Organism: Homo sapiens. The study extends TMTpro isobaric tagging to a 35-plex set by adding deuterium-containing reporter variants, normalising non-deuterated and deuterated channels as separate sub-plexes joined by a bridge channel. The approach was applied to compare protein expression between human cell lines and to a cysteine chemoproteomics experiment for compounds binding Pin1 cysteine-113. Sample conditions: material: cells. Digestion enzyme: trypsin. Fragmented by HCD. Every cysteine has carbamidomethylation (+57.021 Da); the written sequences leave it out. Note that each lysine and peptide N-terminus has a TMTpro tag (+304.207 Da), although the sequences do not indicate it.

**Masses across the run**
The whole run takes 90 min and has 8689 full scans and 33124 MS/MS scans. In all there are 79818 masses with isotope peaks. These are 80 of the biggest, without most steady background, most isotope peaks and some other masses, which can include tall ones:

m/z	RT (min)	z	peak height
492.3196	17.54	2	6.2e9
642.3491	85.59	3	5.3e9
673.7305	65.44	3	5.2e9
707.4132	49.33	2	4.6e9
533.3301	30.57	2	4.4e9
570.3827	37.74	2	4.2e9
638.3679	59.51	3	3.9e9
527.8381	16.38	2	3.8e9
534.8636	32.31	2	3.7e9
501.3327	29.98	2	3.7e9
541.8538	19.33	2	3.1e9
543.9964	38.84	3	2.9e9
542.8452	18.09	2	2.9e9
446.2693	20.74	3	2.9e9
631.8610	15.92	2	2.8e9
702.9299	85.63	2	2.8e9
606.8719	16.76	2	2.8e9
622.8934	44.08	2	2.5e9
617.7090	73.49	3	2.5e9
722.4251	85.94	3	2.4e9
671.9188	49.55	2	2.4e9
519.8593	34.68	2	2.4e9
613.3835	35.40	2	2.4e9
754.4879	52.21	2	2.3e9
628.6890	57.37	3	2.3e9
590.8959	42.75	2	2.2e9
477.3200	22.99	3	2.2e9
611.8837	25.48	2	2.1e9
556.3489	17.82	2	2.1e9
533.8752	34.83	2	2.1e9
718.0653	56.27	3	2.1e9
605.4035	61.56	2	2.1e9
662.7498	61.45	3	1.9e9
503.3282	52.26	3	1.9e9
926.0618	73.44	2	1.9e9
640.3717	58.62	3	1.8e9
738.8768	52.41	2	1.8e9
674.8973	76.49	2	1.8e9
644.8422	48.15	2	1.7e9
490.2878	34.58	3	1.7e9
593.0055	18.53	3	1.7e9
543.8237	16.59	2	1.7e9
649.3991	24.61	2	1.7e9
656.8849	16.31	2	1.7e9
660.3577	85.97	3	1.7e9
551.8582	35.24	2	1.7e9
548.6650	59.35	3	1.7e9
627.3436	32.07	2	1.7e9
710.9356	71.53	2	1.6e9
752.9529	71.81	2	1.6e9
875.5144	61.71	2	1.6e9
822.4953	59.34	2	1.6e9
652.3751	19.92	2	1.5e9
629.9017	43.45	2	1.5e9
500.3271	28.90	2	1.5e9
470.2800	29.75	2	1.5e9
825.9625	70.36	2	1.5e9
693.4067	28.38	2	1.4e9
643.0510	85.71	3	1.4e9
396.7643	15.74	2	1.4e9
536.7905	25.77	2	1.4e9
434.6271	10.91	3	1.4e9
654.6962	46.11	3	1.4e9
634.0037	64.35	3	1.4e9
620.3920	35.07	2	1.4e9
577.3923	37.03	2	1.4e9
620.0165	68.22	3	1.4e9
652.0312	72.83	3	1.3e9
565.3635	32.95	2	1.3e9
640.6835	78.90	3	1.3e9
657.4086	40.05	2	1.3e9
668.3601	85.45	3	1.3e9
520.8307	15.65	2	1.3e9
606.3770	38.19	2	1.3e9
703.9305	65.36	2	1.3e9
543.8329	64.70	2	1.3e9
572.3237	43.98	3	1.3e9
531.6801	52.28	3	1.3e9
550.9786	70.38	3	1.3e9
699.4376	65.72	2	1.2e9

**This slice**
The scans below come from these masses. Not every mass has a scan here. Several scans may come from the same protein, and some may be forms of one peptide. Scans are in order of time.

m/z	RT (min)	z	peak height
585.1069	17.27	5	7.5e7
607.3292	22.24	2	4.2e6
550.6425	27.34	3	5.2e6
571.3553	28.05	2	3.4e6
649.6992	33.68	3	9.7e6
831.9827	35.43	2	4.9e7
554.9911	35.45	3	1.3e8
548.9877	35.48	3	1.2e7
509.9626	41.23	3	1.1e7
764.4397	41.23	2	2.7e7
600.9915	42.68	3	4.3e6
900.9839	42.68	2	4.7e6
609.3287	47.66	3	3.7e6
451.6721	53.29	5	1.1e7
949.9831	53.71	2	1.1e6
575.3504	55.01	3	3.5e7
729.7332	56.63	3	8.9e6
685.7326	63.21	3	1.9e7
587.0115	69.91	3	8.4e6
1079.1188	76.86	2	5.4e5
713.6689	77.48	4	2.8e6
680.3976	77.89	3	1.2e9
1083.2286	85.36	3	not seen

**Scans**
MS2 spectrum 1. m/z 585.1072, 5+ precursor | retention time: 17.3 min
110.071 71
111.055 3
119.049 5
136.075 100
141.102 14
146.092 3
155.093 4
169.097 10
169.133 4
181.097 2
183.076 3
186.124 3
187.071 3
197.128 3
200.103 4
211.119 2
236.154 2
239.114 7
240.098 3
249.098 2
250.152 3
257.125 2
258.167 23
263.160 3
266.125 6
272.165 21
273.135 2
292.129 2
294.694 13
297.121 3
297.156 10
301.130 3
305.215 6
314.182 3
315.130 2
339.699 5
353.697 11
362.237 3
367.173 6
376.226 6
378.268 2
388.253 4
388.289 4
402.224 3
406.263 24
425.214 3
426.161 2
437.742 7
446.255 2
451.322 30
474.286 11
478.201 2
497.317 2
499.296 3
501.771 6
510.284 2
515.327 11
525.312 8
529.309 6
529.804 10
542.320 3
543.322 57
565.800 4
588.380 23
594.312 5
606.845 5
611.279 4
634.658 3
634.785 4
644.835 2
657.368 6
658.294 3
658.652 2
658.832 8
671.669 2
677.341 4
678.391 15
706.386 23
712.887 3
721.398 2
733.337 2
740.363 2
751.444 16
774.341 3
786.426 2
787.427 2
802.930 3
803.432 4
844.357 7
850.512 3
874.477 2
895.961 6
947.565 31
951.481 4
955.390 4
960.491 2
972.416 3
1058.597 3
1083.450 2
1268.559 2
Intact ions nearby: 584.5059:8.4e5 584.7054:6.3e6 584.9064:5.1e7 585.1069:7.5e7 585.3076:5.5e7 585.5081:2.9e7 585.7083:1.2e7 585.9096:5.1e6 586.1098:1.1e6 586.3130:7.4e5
Leading candidate: THYPAQQGEYQTHQPVYHK as its M+1 isotope (confident)
From: BAG family molecular chaperone regulator 3 (BAG3, O95817)
Identified fragments:
y1	451.322
y2	588.380
y2^2+	294.694
y3	751.444
y3^2+	376.226
y4	850.512
y5	947.565
y5^2+	474.286
y7^2+	606.845
y8^2+	657.368
y9^2+	721.398
y10^2+	802.930
y12^2+	895.961
b1	406.263
b2	543.322
b2^2+	272.165
b3	706.386
b3^2+	353.697
b4	803.432
b4^2+	402.224
b5	874.477
b5^2+	437.742
b6^2+	501.771
b7^2+	565.800
b8^2+	594.312
b9^2+	658.832
b10^2+	740.363
b14^3+	658.652
y6-17	1058.597
y6-17^2+	529.804
y9-17^2+	712.887
y13-17^2+	951.481
b2-18	525.312
b2-18^2+	263.160
a1	378.268
a2	515.327
a3	678.391
PA-28 internal	141.102
PA internal	169.097
PV-28 internal	169.133
GE internal	187.071
PV internal	197.128
AQ internal	200.103
TH-28 internal	211.119
TH internal	239.114
QQ internal	257.125
HQ internal	266.125
HY-28 internal	273.135
YQ internal	292.129
QGE-18 internal	297.121
PAQ internal	297.156
HY internal	301.130
QGE internal	315.130
QTH internal	367.173
PAQQ internal	425.214
PAQQGE internal	611.279
imm H	110.071
imm Y	136.075
tag ion	305.215

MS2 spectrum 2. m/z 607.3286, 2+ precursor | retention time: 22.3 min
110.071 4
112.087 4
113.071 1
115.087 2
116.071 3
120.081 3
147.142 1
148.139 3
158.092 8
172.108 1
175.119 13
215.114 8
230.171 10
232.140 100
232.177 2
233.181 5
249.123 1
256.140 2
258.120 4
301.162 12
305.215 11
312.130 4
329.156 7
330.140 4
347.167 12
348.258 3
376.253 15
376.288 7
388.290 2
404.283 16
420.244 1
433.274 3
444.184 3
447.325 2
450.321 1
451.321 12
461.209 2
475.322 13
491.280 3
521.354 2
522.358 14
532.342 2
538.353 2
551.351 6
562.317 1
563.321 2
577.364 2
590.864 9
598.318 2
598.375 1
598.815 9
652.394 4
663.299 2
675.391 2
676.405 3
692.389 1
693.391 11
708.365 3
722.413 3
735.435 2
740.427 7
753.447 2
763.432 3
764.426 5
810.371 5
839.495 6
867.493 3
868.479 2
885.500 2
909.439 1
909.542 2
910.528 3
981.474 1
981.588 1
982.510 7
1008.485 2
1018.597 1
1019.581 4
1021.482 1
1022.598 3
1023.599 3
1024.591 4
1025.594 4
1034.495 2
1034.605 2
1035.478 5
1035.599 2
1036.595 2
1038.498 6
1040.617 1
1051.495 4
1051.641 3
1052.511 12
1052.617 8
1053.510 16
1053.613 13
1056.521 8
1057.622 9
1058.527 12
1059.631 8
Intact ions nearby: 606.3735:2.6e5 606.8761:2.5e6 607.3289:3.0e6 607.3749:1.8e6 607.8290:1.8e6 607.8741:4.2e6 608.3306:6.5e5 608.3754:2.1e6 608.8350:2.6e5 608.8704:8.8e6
Leading candidate: VFTTNN[Deamidated]GR (confident)
From: Histone deacetylase complex subunit SAP18 (SAP18, O00422)
Identified fragments:
y1	175.119
y2	232.140
y3	347.167
y4	461.209
y6	663.299
y7	810.371
b1	404.283
b2	551.351
b3	652.394
b4	753.447
b5	867.493
b6	982.510
y1-17	158.092
y2-17	215.114
y3-18	329.156
y3-17	330.140
y4-17	444.184
b4-18	735.435
a1	376.288
a5	839.495
p-18^2+	598.318
p-17^2+	598.815
imm R-17	112.087
imm F	120.081
tag ion	305.215

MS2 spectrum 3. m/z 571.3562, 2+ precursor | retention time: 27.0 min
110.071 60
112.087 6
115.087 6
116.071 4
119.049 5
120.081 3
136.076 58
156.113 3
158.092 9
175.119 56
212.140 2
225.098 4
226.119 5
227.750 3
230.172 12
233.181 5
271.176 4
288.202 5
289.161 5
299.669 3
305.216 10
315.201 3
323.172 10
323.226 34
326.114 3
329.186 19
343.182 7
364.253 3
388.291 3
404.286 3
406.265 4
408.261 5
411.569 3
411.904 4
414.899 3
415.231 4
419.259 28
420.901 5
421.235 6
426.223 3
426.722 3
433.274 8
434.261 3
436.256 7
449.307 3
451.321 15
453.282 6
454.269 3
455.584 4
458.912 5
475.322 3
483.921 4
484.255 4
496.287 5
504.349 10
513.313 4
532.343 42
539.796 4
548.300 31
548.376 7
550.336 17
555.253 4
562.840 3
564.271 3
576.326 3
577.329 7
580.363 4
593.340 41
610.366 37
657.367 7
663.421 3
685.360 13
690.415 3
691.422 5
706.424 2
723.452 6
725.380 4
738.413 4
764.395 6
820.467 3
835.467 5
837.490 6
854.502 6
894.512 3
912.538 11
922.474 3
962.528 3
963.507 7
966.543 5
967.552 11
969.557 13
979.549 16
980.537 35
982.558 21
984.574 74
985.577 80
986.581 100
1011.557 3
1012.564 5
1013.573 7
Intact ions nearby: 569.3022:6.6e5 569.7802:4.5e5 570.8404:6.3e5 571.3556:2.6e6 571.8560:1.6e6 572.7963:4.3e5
Leading candidate: NIPPQLR (fairly confident)
From: Insulin-like growth factor 2 mRNA-binding protein 1 (IGF2BP1, Q9NZI8)
Identified fragments:
y1	175.119
y2	288.202
y4	513.313
y5	610.366
y6	723.452
b1	419.259
b2	532.343
b5	854.502
y1-17	158.092
y2-17	271.176
y4-17	496.287
y5-17	593.340
y6-17	706.424
b5-17	837.490
a2	504.349
p-17^2+	562.840
PPQ internal	323.172
IPPQ internal	436.256
imm R-17	112.087
tag ion	305.216

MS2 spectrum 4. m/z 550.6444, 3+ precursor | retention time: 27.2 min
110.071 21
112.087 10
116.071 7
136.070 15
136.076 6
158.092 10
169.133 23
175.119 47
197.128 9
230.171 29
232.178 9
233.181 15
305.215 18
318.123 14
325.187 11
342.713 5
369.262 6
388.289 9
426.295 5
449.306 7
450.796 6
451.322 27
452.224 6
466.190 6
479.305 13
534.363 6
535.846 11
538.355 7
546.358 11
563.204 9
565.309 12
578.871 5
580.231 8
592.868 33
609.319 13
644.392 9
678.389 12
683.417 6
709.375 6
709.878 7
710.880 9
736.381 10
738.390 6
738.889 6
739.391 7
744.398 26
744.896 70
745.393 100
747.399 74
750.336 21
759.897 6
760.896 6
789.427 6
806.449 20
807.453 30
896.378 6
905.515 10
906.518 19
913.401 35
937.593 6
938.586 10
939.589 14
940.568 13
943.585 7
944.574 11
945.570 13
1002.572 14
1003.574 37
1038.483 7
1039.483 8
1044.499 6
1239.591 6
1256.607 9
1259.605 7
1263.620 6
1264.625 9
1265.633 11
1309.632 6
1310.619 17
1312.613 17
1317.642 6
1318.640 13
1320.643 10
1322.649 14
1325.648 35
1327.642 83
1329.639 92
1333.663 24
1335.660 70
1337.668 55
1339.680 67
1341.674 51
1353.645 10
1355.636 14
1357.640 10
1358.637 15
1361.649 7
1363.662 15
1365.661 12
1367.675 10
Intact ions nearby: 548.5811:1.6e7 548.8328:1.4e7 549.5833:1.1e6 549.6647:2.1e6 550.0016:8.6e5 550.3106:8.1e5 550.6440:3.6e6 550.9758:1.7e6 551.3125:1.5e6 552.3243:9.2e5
Leading candidate: KYGLNMCR (fairly confident)
From: Small ribosomal subunit protein uS14 (RPS29, P62273)
Identified fragments:
y1	175.119
y3	466.190
y4	580.231
y6	750.336
y7	913.401
b1^2+	369.262
b2^2+	450.796
b3^2+	479.305
b4^2+	535.846
b5^2+	592.868
y1-17	158.092
y2-17	318.123
y4-17	563.204
y7-17	896.378
b3-18	939.589
b3-17	940.568
imm R-17	112.087
imm Y	136.076
tag ion	305.215

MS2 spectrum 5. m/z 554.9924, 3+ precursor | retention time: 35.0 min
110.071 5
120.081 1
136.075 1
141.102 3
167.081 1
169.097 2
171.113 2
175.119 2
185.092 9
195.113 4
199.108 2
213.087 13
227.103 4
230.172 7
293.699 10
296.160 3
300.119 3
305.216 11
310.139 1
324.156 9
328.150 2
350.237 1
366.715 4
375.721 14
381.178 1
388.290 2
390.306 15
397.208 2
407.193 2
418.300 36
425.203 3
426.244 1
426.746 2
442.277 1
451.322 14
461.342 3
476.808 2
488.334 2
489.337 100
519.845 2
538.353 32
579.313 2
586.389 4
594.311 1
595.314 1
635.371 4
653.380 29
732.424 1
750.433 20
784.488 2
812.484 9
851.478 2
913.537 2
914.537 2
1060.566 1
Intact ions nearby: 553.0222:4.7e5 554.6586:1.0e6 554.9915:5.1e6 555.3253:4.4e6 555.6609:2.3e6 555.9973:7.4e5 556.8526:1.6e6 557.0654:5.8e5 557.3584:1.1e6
Leading candidate: IAPPETPDSK (confident)
From: Insulin-like growth factor 2 mRNA-binding protein 1 (IGF2BP1, Q9NZI8)
Identified fragments:
y1	451.322
y2	538.353
y3	653.380
y4	750.433
y4^2+	375.721
y5	851.478
y5^2+	426.244
b1	418.300
b2	489.337
b3	586.389
b5	812.484
b6	913.537
y3-18	635.371
y4-18	732.424
y4-18^2+	366.715
a1	390.306
a2	461.342
a5	784.488
AP-28 internal	141.102
AP internal	169.097
TP-28 internal	171.113
PD-28 internal	185.092
PP internal	195.113
TP internal	199.108
PD internal	213.087
PE internal	227.103
PDS internal	300.119
PET-18 internal	310.139
PPE internal	324.156
PET internal	328.150
PPET internal	425.203
tag ion	305.216

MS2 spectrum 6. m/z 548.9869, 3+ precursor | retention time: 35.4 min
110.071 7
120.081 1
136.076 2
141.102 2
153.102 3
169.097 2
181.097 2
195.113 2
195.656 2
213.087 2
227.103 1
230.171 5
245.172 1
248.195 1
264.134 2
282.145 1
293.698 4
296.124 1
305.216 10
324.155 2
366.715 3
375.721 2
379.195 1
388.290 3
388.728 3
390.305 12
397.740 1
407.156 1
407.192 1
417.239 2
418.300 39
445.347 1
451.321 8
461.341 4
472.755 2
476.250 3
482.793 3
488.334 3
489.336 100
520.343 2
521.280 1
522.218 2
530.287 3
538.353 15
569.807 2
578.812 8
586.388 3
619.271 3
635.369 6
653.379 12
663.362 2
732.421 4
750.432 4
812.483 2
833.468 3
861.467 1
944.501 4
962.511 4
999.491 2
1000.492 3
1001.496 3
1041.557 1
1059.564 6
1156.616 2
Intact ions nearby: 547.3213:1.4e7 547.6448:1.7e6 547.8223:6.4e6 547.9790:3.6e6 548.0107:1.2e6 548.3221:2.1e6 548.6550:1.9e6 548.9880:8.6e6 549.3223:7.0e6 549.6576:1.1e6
Compared with scan 5, this peptide measures about 18.02 Da lighter. Recurring here: scan 5's b2, b3, b5, y1, y2, y3, y4 and y4^2+. Shifted by that mass, divided by the ion's charge: scan 5's y5 to 833.468, y5^2+ to 417.239.
Leading candidate: IAPPET[Dehydrated]PDSK (fairly confident)
From: Insulin-like growth factor 2 mRNA-binding protein 1 (IGF2BP1, Q9NZI8)
Identified fragments:
y1	451.321
y2	538.353
y3	653.379
y4	750.432
y4^2+	375.721
y5	833.468
y5^2+	417.239
y6	962.511
y7	1059.564
y7^2+	530.287
y8	1156.616
y8^2+	578.812
b1	418.300
b2	489.336
b3	586.388
b5	812.483
y2-18	520.343
y3-18	635.369
y4-18	732.421
y4-18^2+	366.715
y6-18	944.501
y6-18^2+	472.755
y7-18	1041.557
y7-18^2+	521.280
y8-18^2+	569.807
a1	390.305
a2	461.341
AP-28 internal	141.102
T[Dehydrated]P-28 internal	153.102
AP internal	169.097
T[Dehydrated]P internal	181.097
PP internal	195.113
ET[Dehydrated] internal	213.087
PE internal	227.103
T[Dehydrated]PD internal	296.124
PPE internal	324.155
PPET[Dehydrated] internal	407.192
PET[Dehydrated]PD internal	522.218
PPET[Dehydrated]PD internal	619.271
tag ion	305.216

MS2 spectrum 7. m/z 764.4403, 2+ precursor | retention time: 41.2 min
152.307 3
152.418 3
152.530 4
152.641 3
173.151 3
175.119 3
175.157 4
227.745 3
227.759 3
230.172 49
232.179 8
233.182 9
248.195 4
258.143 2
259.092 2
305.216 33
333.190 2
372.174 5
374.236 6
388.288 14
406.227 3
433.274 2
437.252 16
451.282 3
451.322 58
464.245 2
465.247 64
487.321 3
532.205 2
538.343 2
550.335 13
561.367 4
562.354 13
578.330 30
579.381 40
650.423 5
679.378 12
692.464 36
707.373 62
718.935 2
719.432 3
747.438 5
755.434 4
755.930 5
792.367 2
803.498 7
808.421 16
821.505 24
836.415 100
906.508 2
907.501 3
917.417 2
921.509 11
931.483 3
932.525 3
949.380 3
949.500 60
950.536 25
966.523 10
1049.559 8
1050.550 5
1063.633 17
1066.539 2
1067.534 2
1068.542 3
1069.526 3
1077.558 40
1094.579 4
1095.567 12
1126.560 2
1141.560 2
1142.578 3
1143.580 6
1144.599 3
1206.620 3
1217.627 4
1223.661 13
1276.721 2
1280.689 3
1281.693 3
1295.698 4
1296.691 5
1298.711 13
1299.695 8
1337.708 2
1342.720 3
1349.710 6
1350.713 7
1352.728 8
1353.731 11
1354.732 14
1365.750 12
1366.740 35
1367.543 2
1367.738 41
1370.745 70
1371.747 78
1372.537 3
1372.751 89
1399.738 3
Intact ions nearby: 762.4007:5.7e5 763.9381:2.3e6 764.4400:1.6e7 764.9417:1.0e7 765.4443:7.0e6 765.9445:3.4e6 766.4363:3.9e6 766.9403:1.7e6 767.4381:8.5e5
Leading candidate: CLEELQK (confident)
From: Proteasome subunit beta type-2 (PSMB2, P49721)
Identified fragments:
y1	451.322
y2	579.381
y3	692.464
y4	821.505
y6	1063.633
b1	465.247
b2	578.330
b3	707.373
b4	836.415
b5	949.500
b6	1077.558
y2-18	561.367
y2-17	562.354
y4-18	803.498
b5-18	931.483
a1	437.252
a2	550.335
a3	679.378
a4	808.421
a5	921.509
a6	1049.559
p-18^2+	755.434
p-17^2+	755.930
EE internal	259.092
LEE internal	372.174
tag ion	305.216

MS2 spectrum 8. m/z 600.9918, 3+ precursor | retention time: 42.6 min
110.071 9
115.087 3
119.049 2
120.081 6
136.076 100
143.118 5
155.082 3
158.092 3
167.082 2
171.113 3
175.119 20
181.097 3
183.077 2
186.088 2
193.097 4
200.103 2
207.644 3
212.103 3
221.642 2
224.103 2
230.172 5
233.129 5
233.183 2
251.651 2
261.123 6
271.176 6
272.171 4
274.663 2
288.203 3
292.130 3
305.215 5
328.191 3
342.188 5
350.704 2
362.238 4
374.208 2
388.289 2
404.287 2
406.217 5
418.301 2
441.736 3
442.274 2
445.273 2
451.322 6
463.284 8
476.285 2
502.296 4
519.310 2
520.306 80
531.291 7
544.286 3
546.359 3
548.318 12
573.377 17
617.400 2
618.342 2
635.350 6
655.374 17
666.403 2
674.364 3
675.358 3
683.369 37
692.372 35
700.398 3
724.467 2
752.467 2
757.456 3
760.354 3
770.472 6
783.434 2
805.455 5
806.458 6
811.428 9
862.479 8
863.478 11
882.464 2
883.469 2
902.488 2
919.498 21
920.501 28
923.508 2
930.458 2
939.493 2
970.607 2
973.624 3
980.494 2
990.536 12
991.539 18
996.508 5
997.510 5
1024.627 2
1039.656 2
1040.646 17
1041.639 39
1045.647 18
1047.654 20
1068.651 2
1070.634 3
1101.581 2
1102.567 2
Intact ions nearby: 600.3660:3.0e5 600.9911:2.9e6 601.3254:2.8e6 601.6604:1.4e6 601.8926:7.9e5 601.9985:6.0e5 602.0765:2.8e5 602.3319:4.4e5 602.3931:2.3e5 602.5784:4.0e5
Leading candidate: GTGYQAGGLGSPYLR (confident)
From: Uncharacterized protein C15orf39 (C15orf39, Q6ZRI6)
Identified fragments:
y1	175.119
y2	288.203
y4	548.318
y4^2+	274.663
y5	635.350
y6	692.372
y7	805.455
y8	862.479
y9	919.498
y10	990.536
b1	362.238
b2	463.284
b3	520.306
b4	683.369
b5	811.428
b6	882.464
b7	939.493
b8	996.508
y1-17	158.092
y2-17	271.176
y4-17	531.291
y6-18	674.364
b2-18	445.273
b3-18	502.296
a4	655.374
a5	783.434
GL-28 internal	143.118
GL internal	171.113
AGG internal	186.088
QA internal	200.103
PY-28 internal	233.129
PY internal	261.123
YQ internal	292.130
PYL internal	374.208
imm Y	136.076
tag ion	305.215
b6 isotope	883.469
b8 isotope	997.510

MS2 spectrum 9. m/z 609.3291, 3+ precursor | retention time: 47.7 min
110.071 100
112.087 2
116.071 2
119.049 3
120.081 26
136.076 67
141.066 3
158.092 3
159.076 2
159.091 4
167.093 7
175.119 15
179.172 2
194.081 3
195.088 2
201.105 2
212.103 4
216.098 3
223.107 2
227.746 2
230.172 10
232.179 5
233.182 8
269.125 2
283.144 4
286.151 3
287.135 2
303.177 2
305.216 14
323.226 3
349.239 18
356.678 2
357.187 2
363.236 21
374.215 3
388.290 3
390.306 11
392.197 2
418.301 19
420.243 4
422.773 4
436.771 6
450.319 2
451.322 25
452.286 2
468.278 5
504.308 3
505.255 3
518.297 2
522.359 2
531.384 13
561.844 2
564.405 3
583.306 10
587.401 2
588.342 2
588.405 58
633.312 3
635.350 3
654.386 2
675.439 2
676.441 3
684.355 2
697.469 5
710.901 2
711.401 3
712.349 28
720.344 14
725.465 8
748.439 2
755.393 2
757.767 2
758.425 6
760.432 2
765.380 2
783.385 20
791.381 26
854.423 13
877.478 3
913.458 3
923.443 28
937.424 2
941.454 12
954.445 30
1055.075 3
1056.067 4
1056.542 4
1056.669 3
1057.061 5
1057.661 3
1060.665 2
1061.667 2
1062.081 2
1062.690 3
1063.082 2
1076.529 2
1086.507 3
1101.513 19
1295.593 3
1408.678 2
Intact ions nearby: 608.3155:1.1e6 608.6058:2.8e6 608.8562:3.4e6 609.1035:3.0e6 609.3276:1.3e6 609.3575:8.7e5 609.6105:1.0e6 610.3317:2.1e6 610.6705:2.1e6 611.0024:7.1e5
Leading candidate: IIGHFYASQMAQR (confident)
From: Insulin-like growth factor 2 mRNA-binding protein 1 (IGF2BP1, Q9NZI8)
Identified fragments:
y1	175.119
y2	303.177
y3	374.215
y4	505.255
y5	633.312
y6	720.344
y7	791.381
y8	954.445
y9	1101.513
y11	1295.593
y12	1408.678
b1	418.301
b2	531.384
b3	588.405
b4	725.465
b4^2+	363.236
b5^2+	436.771
b6^2+	518.297
y1-17	158.092
y2-17	286.151
y3-17	357.187
y8-17	937.424
a1	390.306
a4	697.469
AS-18 internal	141.066
AS internal	159.076
GH-28 internal	167.093
GH internal	195.088
SQ internal	216.098
ASQ-18 internal	269.125
ASQ internal	287.135
imm H	110.071
imm R-17	112.087
imm F	120.081
imm Y	136.076
tag ion	305.216

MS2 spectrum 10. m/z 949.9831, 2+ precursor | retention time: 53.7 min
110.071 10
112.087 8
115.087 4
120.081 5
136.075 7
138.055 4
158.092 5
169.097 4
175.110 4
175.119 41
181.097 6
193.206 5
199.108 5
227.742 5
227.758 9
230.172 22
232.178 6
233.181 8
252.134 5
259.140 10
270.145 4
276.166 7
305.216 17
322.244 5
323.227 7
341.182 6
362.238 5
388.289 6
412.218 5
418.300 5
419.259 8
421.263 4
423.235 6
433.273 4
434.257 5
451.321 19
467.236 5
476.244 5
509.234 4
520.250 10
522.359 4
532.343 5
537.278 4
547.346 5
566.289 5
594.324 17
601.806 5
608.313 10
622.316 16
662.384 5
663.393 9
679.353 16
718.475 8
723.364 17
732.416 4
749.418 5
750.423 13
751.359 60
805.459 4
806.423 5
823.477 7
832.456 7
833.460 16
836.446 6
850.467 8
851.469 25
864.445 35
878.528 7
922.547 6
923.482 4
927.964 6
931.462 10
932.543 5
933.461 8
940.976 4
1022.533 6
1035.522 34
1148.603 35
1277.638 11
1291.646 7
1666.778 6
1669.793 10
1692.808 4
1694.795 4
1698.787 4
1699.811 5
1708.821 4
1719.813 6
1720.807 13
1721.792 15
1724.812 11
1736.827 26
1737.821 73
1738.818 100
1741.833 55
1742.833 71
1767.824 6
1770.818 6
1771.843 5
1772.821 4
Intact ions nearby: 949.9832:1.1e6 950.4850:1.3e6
Leading candidate: N[Ammonia-loss]GYELSPTAAANFTR (doubtful)
From: Proteasome subunit beta type-2 (PSMB2, P49721), if the peptide is right
Identified fragments:
y1	175.119
y2	276.166
y3	423.235
y4	537.278
y5	608.313
y6	679.353
y10	1035.522
y11	1148.603
y12	1277.638
b3	622.316
b4	751.359
b5	864.445
b10	1291.646
y1-17	158.092
y2-17	259.140
y4-17	520.250
y9-17	931.462
y11-17^2+	566.289
b6-18	933.461
a3	594.324
a4	723.364
a5	836.446
p-18^2+	940.976
PTA-18 internal	252.134
PTA internal	270.145
PTAA internal	341.182
PTAAA internal	412.218
imm R-17	112.087
imm F	120.081
imm Y	136.075
tag ion	305.216

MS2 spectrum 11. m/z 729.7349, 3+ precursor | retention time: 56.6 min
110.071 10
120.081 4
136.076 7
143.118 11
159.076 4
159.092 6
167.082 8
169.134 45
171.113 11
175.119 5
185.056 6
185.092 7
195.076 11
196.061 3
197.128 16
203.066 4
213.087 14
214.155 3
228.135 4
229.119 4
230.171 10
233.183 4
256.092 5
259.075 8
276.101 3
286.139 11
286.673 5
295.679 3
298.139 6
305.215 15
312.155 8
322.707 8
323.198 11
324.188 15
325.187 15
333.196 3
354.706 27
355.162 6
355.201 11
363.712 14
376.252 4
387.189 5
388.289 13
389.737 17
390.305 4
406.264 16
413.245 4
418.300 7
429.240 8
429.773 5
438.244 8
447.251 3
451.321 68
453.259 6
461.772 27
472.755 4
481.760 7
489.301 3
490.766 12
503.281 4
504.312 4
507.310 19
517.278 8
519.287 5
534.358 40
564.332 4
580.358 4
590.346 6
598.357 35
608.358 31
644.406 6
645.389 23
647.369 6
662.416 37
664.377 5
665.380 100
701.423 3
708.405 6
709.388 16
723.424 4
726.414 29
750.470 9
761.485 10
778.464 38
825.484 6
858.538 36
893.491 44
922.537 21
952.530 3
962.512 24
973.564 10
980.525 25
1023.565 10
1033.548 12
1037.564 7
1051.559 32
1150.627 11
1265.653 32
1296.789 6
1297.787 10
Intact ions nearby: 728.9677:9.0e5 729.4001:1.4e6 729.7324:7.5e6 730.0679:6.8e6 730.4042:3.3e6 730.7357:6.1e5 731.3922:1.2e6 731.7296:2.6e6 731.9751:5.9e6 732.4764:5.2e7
Leading candidate: TTTGLDSAVDPVQM[Oxidation]K (confident)
From: ATP-dependent zinc metalloprotease YME1L1 (YME1L1, Q96TA2)
Identified fragments:
y1	451.321
y2	598.357
y3	726.414
y3^2+	363.712
y4	825.484
y4^2+	413.245
y5	922.537
y5^2+	461.772
y6	1037.564
y6^2+	519.287
b1	406.264
b2	507.310
b3	608.358
b4	665.380
b5	778.464
b6	893.491
b7	980.525
b8	1051.559
b9	1150.627
b10	1265.653
y2-64	534.358
y3-64	662.416
y3-18	708.405
y3-17	709.388
y3-17^2+	355.201
y4-64	761.485
y5-64	858.538
y5-64^2+	429.773
y5-17^2+	453.259
y6-64	973.564
b2-18	489.301
b3-18	590.346
b4-18	647.369
b7-18	962.512
b8-18	1033.548
a3	580.358
a5	750.470
a7	952.530
a8	1023.565
GL-28 internal	143.118
TG internal	159.076
PV-28 internal	169.134
GL internal	171.113
DS-18 internal	185.056
DP-28 internal	185.092
PV internal	197.128
DS internal	203.066
DP internal	213.087
VQ internal	228.135
LD internal	229.119
QM[Oxidation] internal	276.101
GLD internal	286.139
VDP internal	312.155
PVQ internal	325.187
TGLD internal	387.189
tag ion	305.215

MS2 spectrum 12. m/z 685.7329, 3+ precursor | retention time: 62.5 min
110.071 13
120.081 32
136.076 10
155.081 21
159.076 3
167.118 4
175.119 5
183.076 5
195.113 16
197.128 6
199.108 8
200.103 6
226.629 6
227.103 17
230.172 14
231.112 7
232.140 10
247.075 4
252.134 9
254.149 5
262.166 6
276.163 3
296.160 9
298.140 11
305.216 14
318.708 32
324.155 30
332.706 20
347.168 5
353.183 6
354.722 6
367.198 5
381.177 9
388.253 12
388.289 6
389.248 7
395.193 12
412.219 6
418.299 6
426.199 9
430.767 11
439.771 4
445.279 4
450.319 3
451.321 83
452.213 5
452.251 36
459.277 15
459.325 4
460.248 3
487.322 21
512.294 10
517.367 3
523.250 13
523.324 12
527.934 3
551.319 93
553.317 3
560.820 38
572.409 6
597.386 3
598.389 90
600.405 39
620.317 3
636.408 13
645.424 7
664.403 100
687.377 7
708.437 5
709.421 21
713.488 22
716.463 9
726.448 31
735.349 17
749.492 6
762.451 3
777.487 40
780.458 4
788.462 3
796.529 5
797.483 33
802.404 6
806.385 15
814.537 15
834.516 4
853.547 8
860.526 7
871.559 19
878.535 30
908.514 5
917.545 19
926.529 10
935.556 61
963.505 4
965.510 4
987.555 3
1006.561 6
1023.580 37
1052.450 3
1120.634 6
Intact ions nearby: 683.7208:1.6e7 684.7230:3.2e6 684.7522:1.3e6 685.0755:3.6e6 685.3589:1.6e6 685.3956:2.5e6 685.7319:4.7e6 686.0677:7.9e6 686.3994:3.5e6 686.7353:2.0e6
Leading candidate: M[Oxidation]VIITGPPEAQFK (confident)
From: Insulin-like growth factor 2 mRNA-binding protein 1 (IGF2BP1, Q9NZI8) (or a close relative)
Identified fragments:
y1	451.321
y2	598.389
y3	726.448
y4	797.483
y5	926.529
y6	1023.580
y6^2+	512.294
y7	1120.634
y7^2+	560.820
b1	452.251
b2	551.319
b3	664.403
b4	777.487
b5	878.535
b6	935.556
y3-18	708.437
y3-17	709.421
y4-17	780.458
y5-18	908.514
y6-17	1006.561
b2-64	487.322
b3-64	600.405
b4-64	713.488
b5-64	814.537
b5-18	860.526
b6-64	871.559
b6-18	917.545
a2	523.324
a3	636.408
a4	749.492
GP internal	155.081
TG internal	159.076
PP-28 internal	167.118
PP internal	195.113
PE-28 internal	199.108
AQ internal	200.103
PE internal	227.103
GPP internal	252.134
PEA internal	298.140
PPE internal	324.155
TGPP internal	353.183
GPPE internal	381.177
PPEA internal	395.193
PEAQ internal	426.199
PPEAQ internal	523.250
imm F	120.081
tag ion	305.216

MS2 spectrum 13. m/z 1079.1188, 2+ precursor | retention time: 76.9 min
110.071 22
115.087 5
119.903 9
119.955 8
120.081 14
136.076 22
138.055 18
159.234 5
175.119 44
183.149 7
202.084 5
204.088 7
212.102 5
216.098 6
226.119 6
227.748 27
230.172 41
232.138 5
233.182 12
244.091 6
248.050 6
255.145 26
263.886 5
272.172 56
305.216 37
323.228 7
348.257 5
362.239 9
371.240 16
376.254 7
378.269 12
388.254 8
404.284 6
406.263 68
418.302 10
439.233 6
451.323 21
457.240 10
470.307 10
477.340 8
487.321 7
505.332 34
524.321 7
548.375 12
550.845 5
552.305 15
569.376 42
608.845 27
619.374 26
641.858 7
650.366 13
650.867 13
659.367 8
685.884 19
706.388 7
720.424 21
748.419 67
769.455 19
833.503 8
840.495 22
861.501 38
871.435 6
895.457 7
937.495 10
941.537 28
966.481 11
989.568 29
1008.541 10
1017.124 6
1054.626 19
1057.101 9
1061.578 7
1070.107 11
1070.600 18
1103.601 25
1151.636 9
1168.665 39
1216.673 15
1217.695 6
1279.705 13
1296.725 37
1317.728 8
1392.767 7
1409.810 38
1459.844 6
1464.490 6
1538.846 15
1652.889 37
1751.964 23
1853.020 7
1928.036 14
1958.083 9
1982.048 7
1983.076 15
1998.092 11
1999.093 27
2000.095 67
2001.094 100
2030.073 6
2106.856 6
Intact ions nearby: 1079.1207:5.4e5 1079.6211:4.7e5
Leading candidate: TVNELQNLTAAEVVVPR (confident)
From: Insulin-like growth factor 2 mRNA-binding protein 1 (IGF2BP1, Q9NZI8)
Identified fragments:
y1	175.119
y2	272.172
y3	371.240
y4	470.307
y5	569.376
y7	769.455
y8	840.495
y9	941.537
y10	1054.626
y11	1168.665
y12	1296.725
y13	1409.810
y14	1538.846
y15	1652.889
y16	1751.964
b1	406.263
b2	505.332
b3	619.374
b4	748.419
b5	861.501
b6	989.568
b7	1103.601
b8	1216.673
b9	1317.728
y2-17	255.145
y11-17	1151.636
y12-17	1279.705
y13-17	1392.767
b2-18	487.321
a1	378.269
a2	477.340
a4	720.424
a5	833.503
p-18^2+	1070.107
p-17^2+	1070.600
NE-28 internal	216.098
NE internal	244.091
QNLT internal	457.240
tag ion	305.216

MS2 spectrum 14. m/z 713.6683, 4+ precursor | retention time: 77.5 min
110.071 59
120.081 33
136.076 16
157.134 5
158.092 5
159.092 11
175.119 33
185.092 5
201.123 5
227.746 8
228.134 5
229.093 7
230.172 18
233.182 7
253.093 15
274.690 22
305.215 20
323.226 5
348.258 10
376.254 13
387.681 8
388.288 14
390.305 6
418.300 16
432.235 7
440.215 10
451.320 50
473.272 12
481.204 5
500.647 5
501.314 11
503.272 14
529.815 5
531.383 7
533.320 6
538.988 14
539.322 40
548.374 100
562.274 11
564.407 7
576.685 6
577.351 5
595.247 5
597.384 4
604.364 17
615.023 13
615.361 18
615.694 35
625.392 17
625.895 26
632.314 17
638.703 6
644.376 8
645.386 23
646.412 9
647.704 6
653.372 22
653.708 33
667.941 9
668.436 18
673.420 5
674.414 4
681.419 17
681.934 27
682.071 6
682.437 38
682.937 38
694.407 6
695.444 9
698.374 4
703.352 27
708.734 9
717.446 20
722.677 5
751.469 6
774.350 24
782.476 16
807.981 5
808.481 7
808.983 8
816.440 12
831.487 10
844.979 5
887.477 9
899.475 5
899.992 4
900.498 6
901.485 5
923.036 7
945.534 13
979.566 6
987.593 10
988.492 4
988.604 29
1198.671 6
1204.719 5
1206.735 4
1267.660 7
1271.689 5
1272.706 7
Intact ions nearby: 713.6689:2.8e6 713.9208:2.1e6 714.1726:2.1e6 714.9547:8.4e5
Leading candidate: IIDKNGIHDLDNISFPK (confident)
From: Proteasome subunit beta type-2 (PSMB2, P49721)
Identified fragments:
y1	451.320
y2	548.374
y2^2+	274.690
y3	695.444
y4	782.476
y13^2+	887.477
b1	418.300
b2	531.383
b3	646.412
b6^2+	625.392
b7^2+	681.934
b8^3+	500.647
b9^2+	807.981
b9^3+	538.988
b10^3+	576.685
b11^3+	615.023
b7-17^2+	673.420
a1	390.305
HDLD internal	481.204
imm H	110.071
imm F	120.081
tag ion	305.215
b11^3+ isotope	615.361
b11^3+ 2nd isotope	615.694
b6^2+ isotope	625.895
b7^2+ isotope	682.437
b7^2+ 2nd isotope	682.937
b9^2+ isotope	808.481
b9^2+ 2nd isotope	808.983

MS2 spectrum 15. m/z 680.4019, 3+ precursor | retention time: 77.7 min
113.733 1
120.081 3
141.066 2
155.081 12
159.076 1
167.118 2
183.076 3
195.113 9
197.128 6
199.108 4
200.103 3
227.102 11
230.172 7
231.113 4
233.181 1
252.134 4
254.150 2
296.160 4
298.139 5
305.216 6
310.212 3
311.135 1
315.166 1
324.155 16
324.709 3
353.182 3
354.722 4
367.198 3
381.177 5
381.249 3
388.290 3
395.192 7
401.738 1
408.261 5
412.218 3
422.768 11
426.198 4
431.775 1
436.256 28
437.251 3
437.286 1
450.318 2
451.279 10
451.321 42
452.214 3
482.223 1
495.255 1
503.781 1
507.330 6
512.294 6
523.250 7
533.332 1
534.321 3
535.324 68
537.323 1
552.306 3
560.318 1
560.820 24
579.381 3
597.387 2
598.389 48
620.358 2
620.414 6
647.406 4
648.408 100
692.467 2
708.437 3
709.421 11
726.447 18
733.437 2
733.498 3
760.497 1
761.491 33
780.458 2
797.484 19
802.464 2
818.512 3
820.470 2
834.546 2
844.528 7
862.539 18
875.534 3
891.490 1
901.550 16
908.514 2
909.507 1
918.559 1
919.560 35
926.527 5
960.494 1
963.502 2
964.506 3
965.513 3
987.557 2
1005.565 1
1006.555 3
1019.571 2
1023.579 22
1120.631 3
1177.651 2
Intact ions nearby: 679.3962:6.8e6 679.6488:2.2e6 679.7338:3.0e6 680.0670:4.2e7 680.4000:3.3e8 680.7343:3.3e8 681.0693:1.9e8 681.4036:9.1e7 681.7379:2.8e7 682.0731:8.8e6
Relative to scan 12, the neutral mass is about 15.99 Da lighter. Shared peaks include that scan's y2, y3, y4, y5, y6, y6^2+, y7 and y7^2+. Shifted by that mass: scan 12's b1 to 436.256, b2 to 535.324, b3 to 648.408, b4 to 761.491, b5 to 862.539.
Leading candidate: MVIITGPPEAQFK (confident)
From: Insulin-like growth factor 2 mRNA-binding protein 1 (IGF2BP1, Q9NZI8) (or a close relative)
Identified fragments:
y1	451.321
y2	598.389
y3	726.447
y4	797.484
y5	926.527
y6	1023.579
y6^2+	512.294
y7	1120.631
y7^2+	560.820
y8	1177.651
b1	436.256
b2	535.324
b3	648.408
b4	761.491
b5	862.539
b6	919.560
y3-18	708.437
y3-17	709.421
y4-17	780.458
y5-18	908.514
y5-17	909.507
y6-18	1005.565
y6-17	1006.555
y6-17^2+	503.781
y7-17^2+	552.306
b5-18	844.528
b6-18	901.550
a1	408.261
a2	507.330
a3	620.414
a4	733.498
a5	834.546
TG-18 internal	141.066
GP internal	155.081
TG internal	159.076
PP-28 internal	167.118
PP internal	195.113
PE-28 internal	199.108
AQ internal	200.103
PE internal	227.102
GPP internal	252.134
PEA internal	298.139
PPE internal	324.155
TGPP internal	353.182
GPPE internal	381.177
PPEA internal	395.192
PEAQ internal	426.198
PPEAQ internal	523.250
imm F	120.081
tag ion	305.216

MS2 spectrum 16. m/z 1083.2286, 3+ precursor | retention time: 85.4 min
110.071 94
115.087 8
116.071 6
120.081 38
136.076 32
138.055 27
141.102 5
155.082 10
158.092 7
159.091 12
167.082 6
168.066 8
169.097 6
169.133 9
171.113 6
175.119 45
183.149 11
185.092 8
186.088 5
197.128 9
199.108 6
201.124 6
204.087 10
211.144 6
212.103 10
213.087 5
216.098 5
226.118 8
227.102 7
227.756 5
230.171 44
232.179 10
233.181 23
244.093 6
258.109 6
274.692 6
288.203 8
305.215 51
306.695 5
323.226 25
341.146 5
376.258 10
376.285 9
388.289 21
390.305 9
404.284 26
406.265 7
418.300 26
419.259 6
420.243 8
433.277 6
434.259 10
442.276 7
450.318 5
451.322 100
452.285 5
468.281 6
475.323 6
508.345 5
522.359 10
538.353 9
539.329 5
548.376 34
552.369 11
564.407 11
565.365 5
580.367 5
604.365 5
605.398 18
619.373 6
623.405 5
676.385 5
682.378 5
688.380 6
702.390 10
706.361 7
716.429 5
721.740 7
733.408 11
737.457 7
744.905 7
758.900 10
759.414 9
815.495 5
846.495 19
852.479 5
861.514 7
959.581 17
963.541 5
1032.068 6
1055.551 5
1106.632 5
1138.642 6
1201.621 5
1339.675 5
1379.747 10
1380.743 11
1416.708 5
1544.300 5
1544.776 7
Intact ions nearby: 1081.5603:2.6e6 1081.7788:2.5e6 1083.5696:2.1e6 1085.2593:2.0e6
Leading candidate: VAEELIFGTDHITTGASSDFDNATK (confident)
From: ATP-dependent zinc metalloprotease YME1L1 (YME1L1, Q96TA2)
Identified fragments:
y1	451.322
y2	552.369
y3	623.405
y4	737.457
y5	852.479
y8	1201.621
y11	1416.708
b1	404.284
b2	475.323
b3	604.365
b4	733.408
b5	846.495
b6	959.581
b7	1106.632
b10	1379.747
b11^2+	758.900
y3-18	605.398
b23-18^2+	1339.675
a1	376.285
GAS internal	216.098
imm H	110.071
imm F	120.081
tag ion	305.215
b10 isotope	1380.743

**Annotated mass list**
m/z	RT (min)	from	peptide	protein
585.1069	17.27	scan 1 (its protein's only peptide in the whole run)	THYPAQQGEYQTHQPVYHK as its M+1 isotope	BAG3 (rests on one peptide)
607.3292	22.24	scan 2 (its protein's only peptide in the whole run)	VFTTNN[Deamidated]GR	SAP18 (rests on one peptide)
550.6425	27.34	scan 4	KYGLNMCR	RPS29
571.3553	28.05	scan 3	NIPPQLR	IGF2BP1
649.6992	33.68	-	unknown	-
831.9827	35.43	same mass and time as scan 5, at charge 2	IAPPETPDSK	IGF2BP1
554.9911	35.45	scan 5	IAPPETPDSK	IGF2BP1
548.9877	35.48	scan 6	IAPPET[Dehydrated]PDSK	IGF2BP1
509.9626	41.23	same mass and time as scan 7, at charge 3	CLEELQK	PSMB2
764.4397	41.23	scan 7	CLEELQK	PSMB2
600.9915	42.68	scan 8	GTGYQAGGLGSPYLR	C15orf39
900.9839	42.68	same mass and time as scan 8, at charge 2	GTGYQAGGLGSPYLR	C15orf39
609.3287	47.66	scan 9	IIGHFYASQMAQR	IGF2BP1
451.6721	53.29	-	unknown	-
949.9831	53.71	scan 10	N[Ammonia-loss]GYELSPTAAANFTR (only a guess)	PSMB2, if the peptide is right
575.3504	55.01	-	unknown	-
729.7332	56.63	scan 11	TTTGLDSAVDPVQM[Oxidation]K	YME1L1
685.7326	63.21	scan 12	M[Oxidation]VIITGPPEAQFK	IGF2BP1 (or a close relative)
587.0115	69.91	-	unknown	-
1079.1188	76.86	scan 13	TVNELQNLTAAEVVVPR	IGF2BP1
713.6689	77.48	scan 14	IIDKNGIHDLDNISFPK	PSMB2
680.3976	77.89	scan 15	MVIITGPPEAQFK	IGF2BP1 (or a close relative)
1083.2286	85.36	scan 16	VAEELIFGTDHITTGASSDFDNATK	YME1L1

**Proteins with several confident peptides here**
- Scans 3, 5, 6, 9, 12, 13 and 15: 5 peptides of Insulin-like growth factor 2 mRNA-binding protein 1 (IGF2BP1, Q9NZI8). These scans cover residues 87-93, 441-450, 453-465, 509-525 and 539-551 of its 577 residues. 1 of the peptides could also come from a close relative.
- Scans 7 and 14: 2 peptides of Proteasome subunit beta type-2 (PSMB2, P49721). These scans cover residues 163-169 and 182-198 of its 201 residues. Scan 10 may belong here too.
- Scans 11 and 16: 2 peptides of ATP-dependent zinc metalloprotease YME1L1 (YME1L1, Q96TA2). These scans cover residues 320-334 and 659-683 of its 773 residues.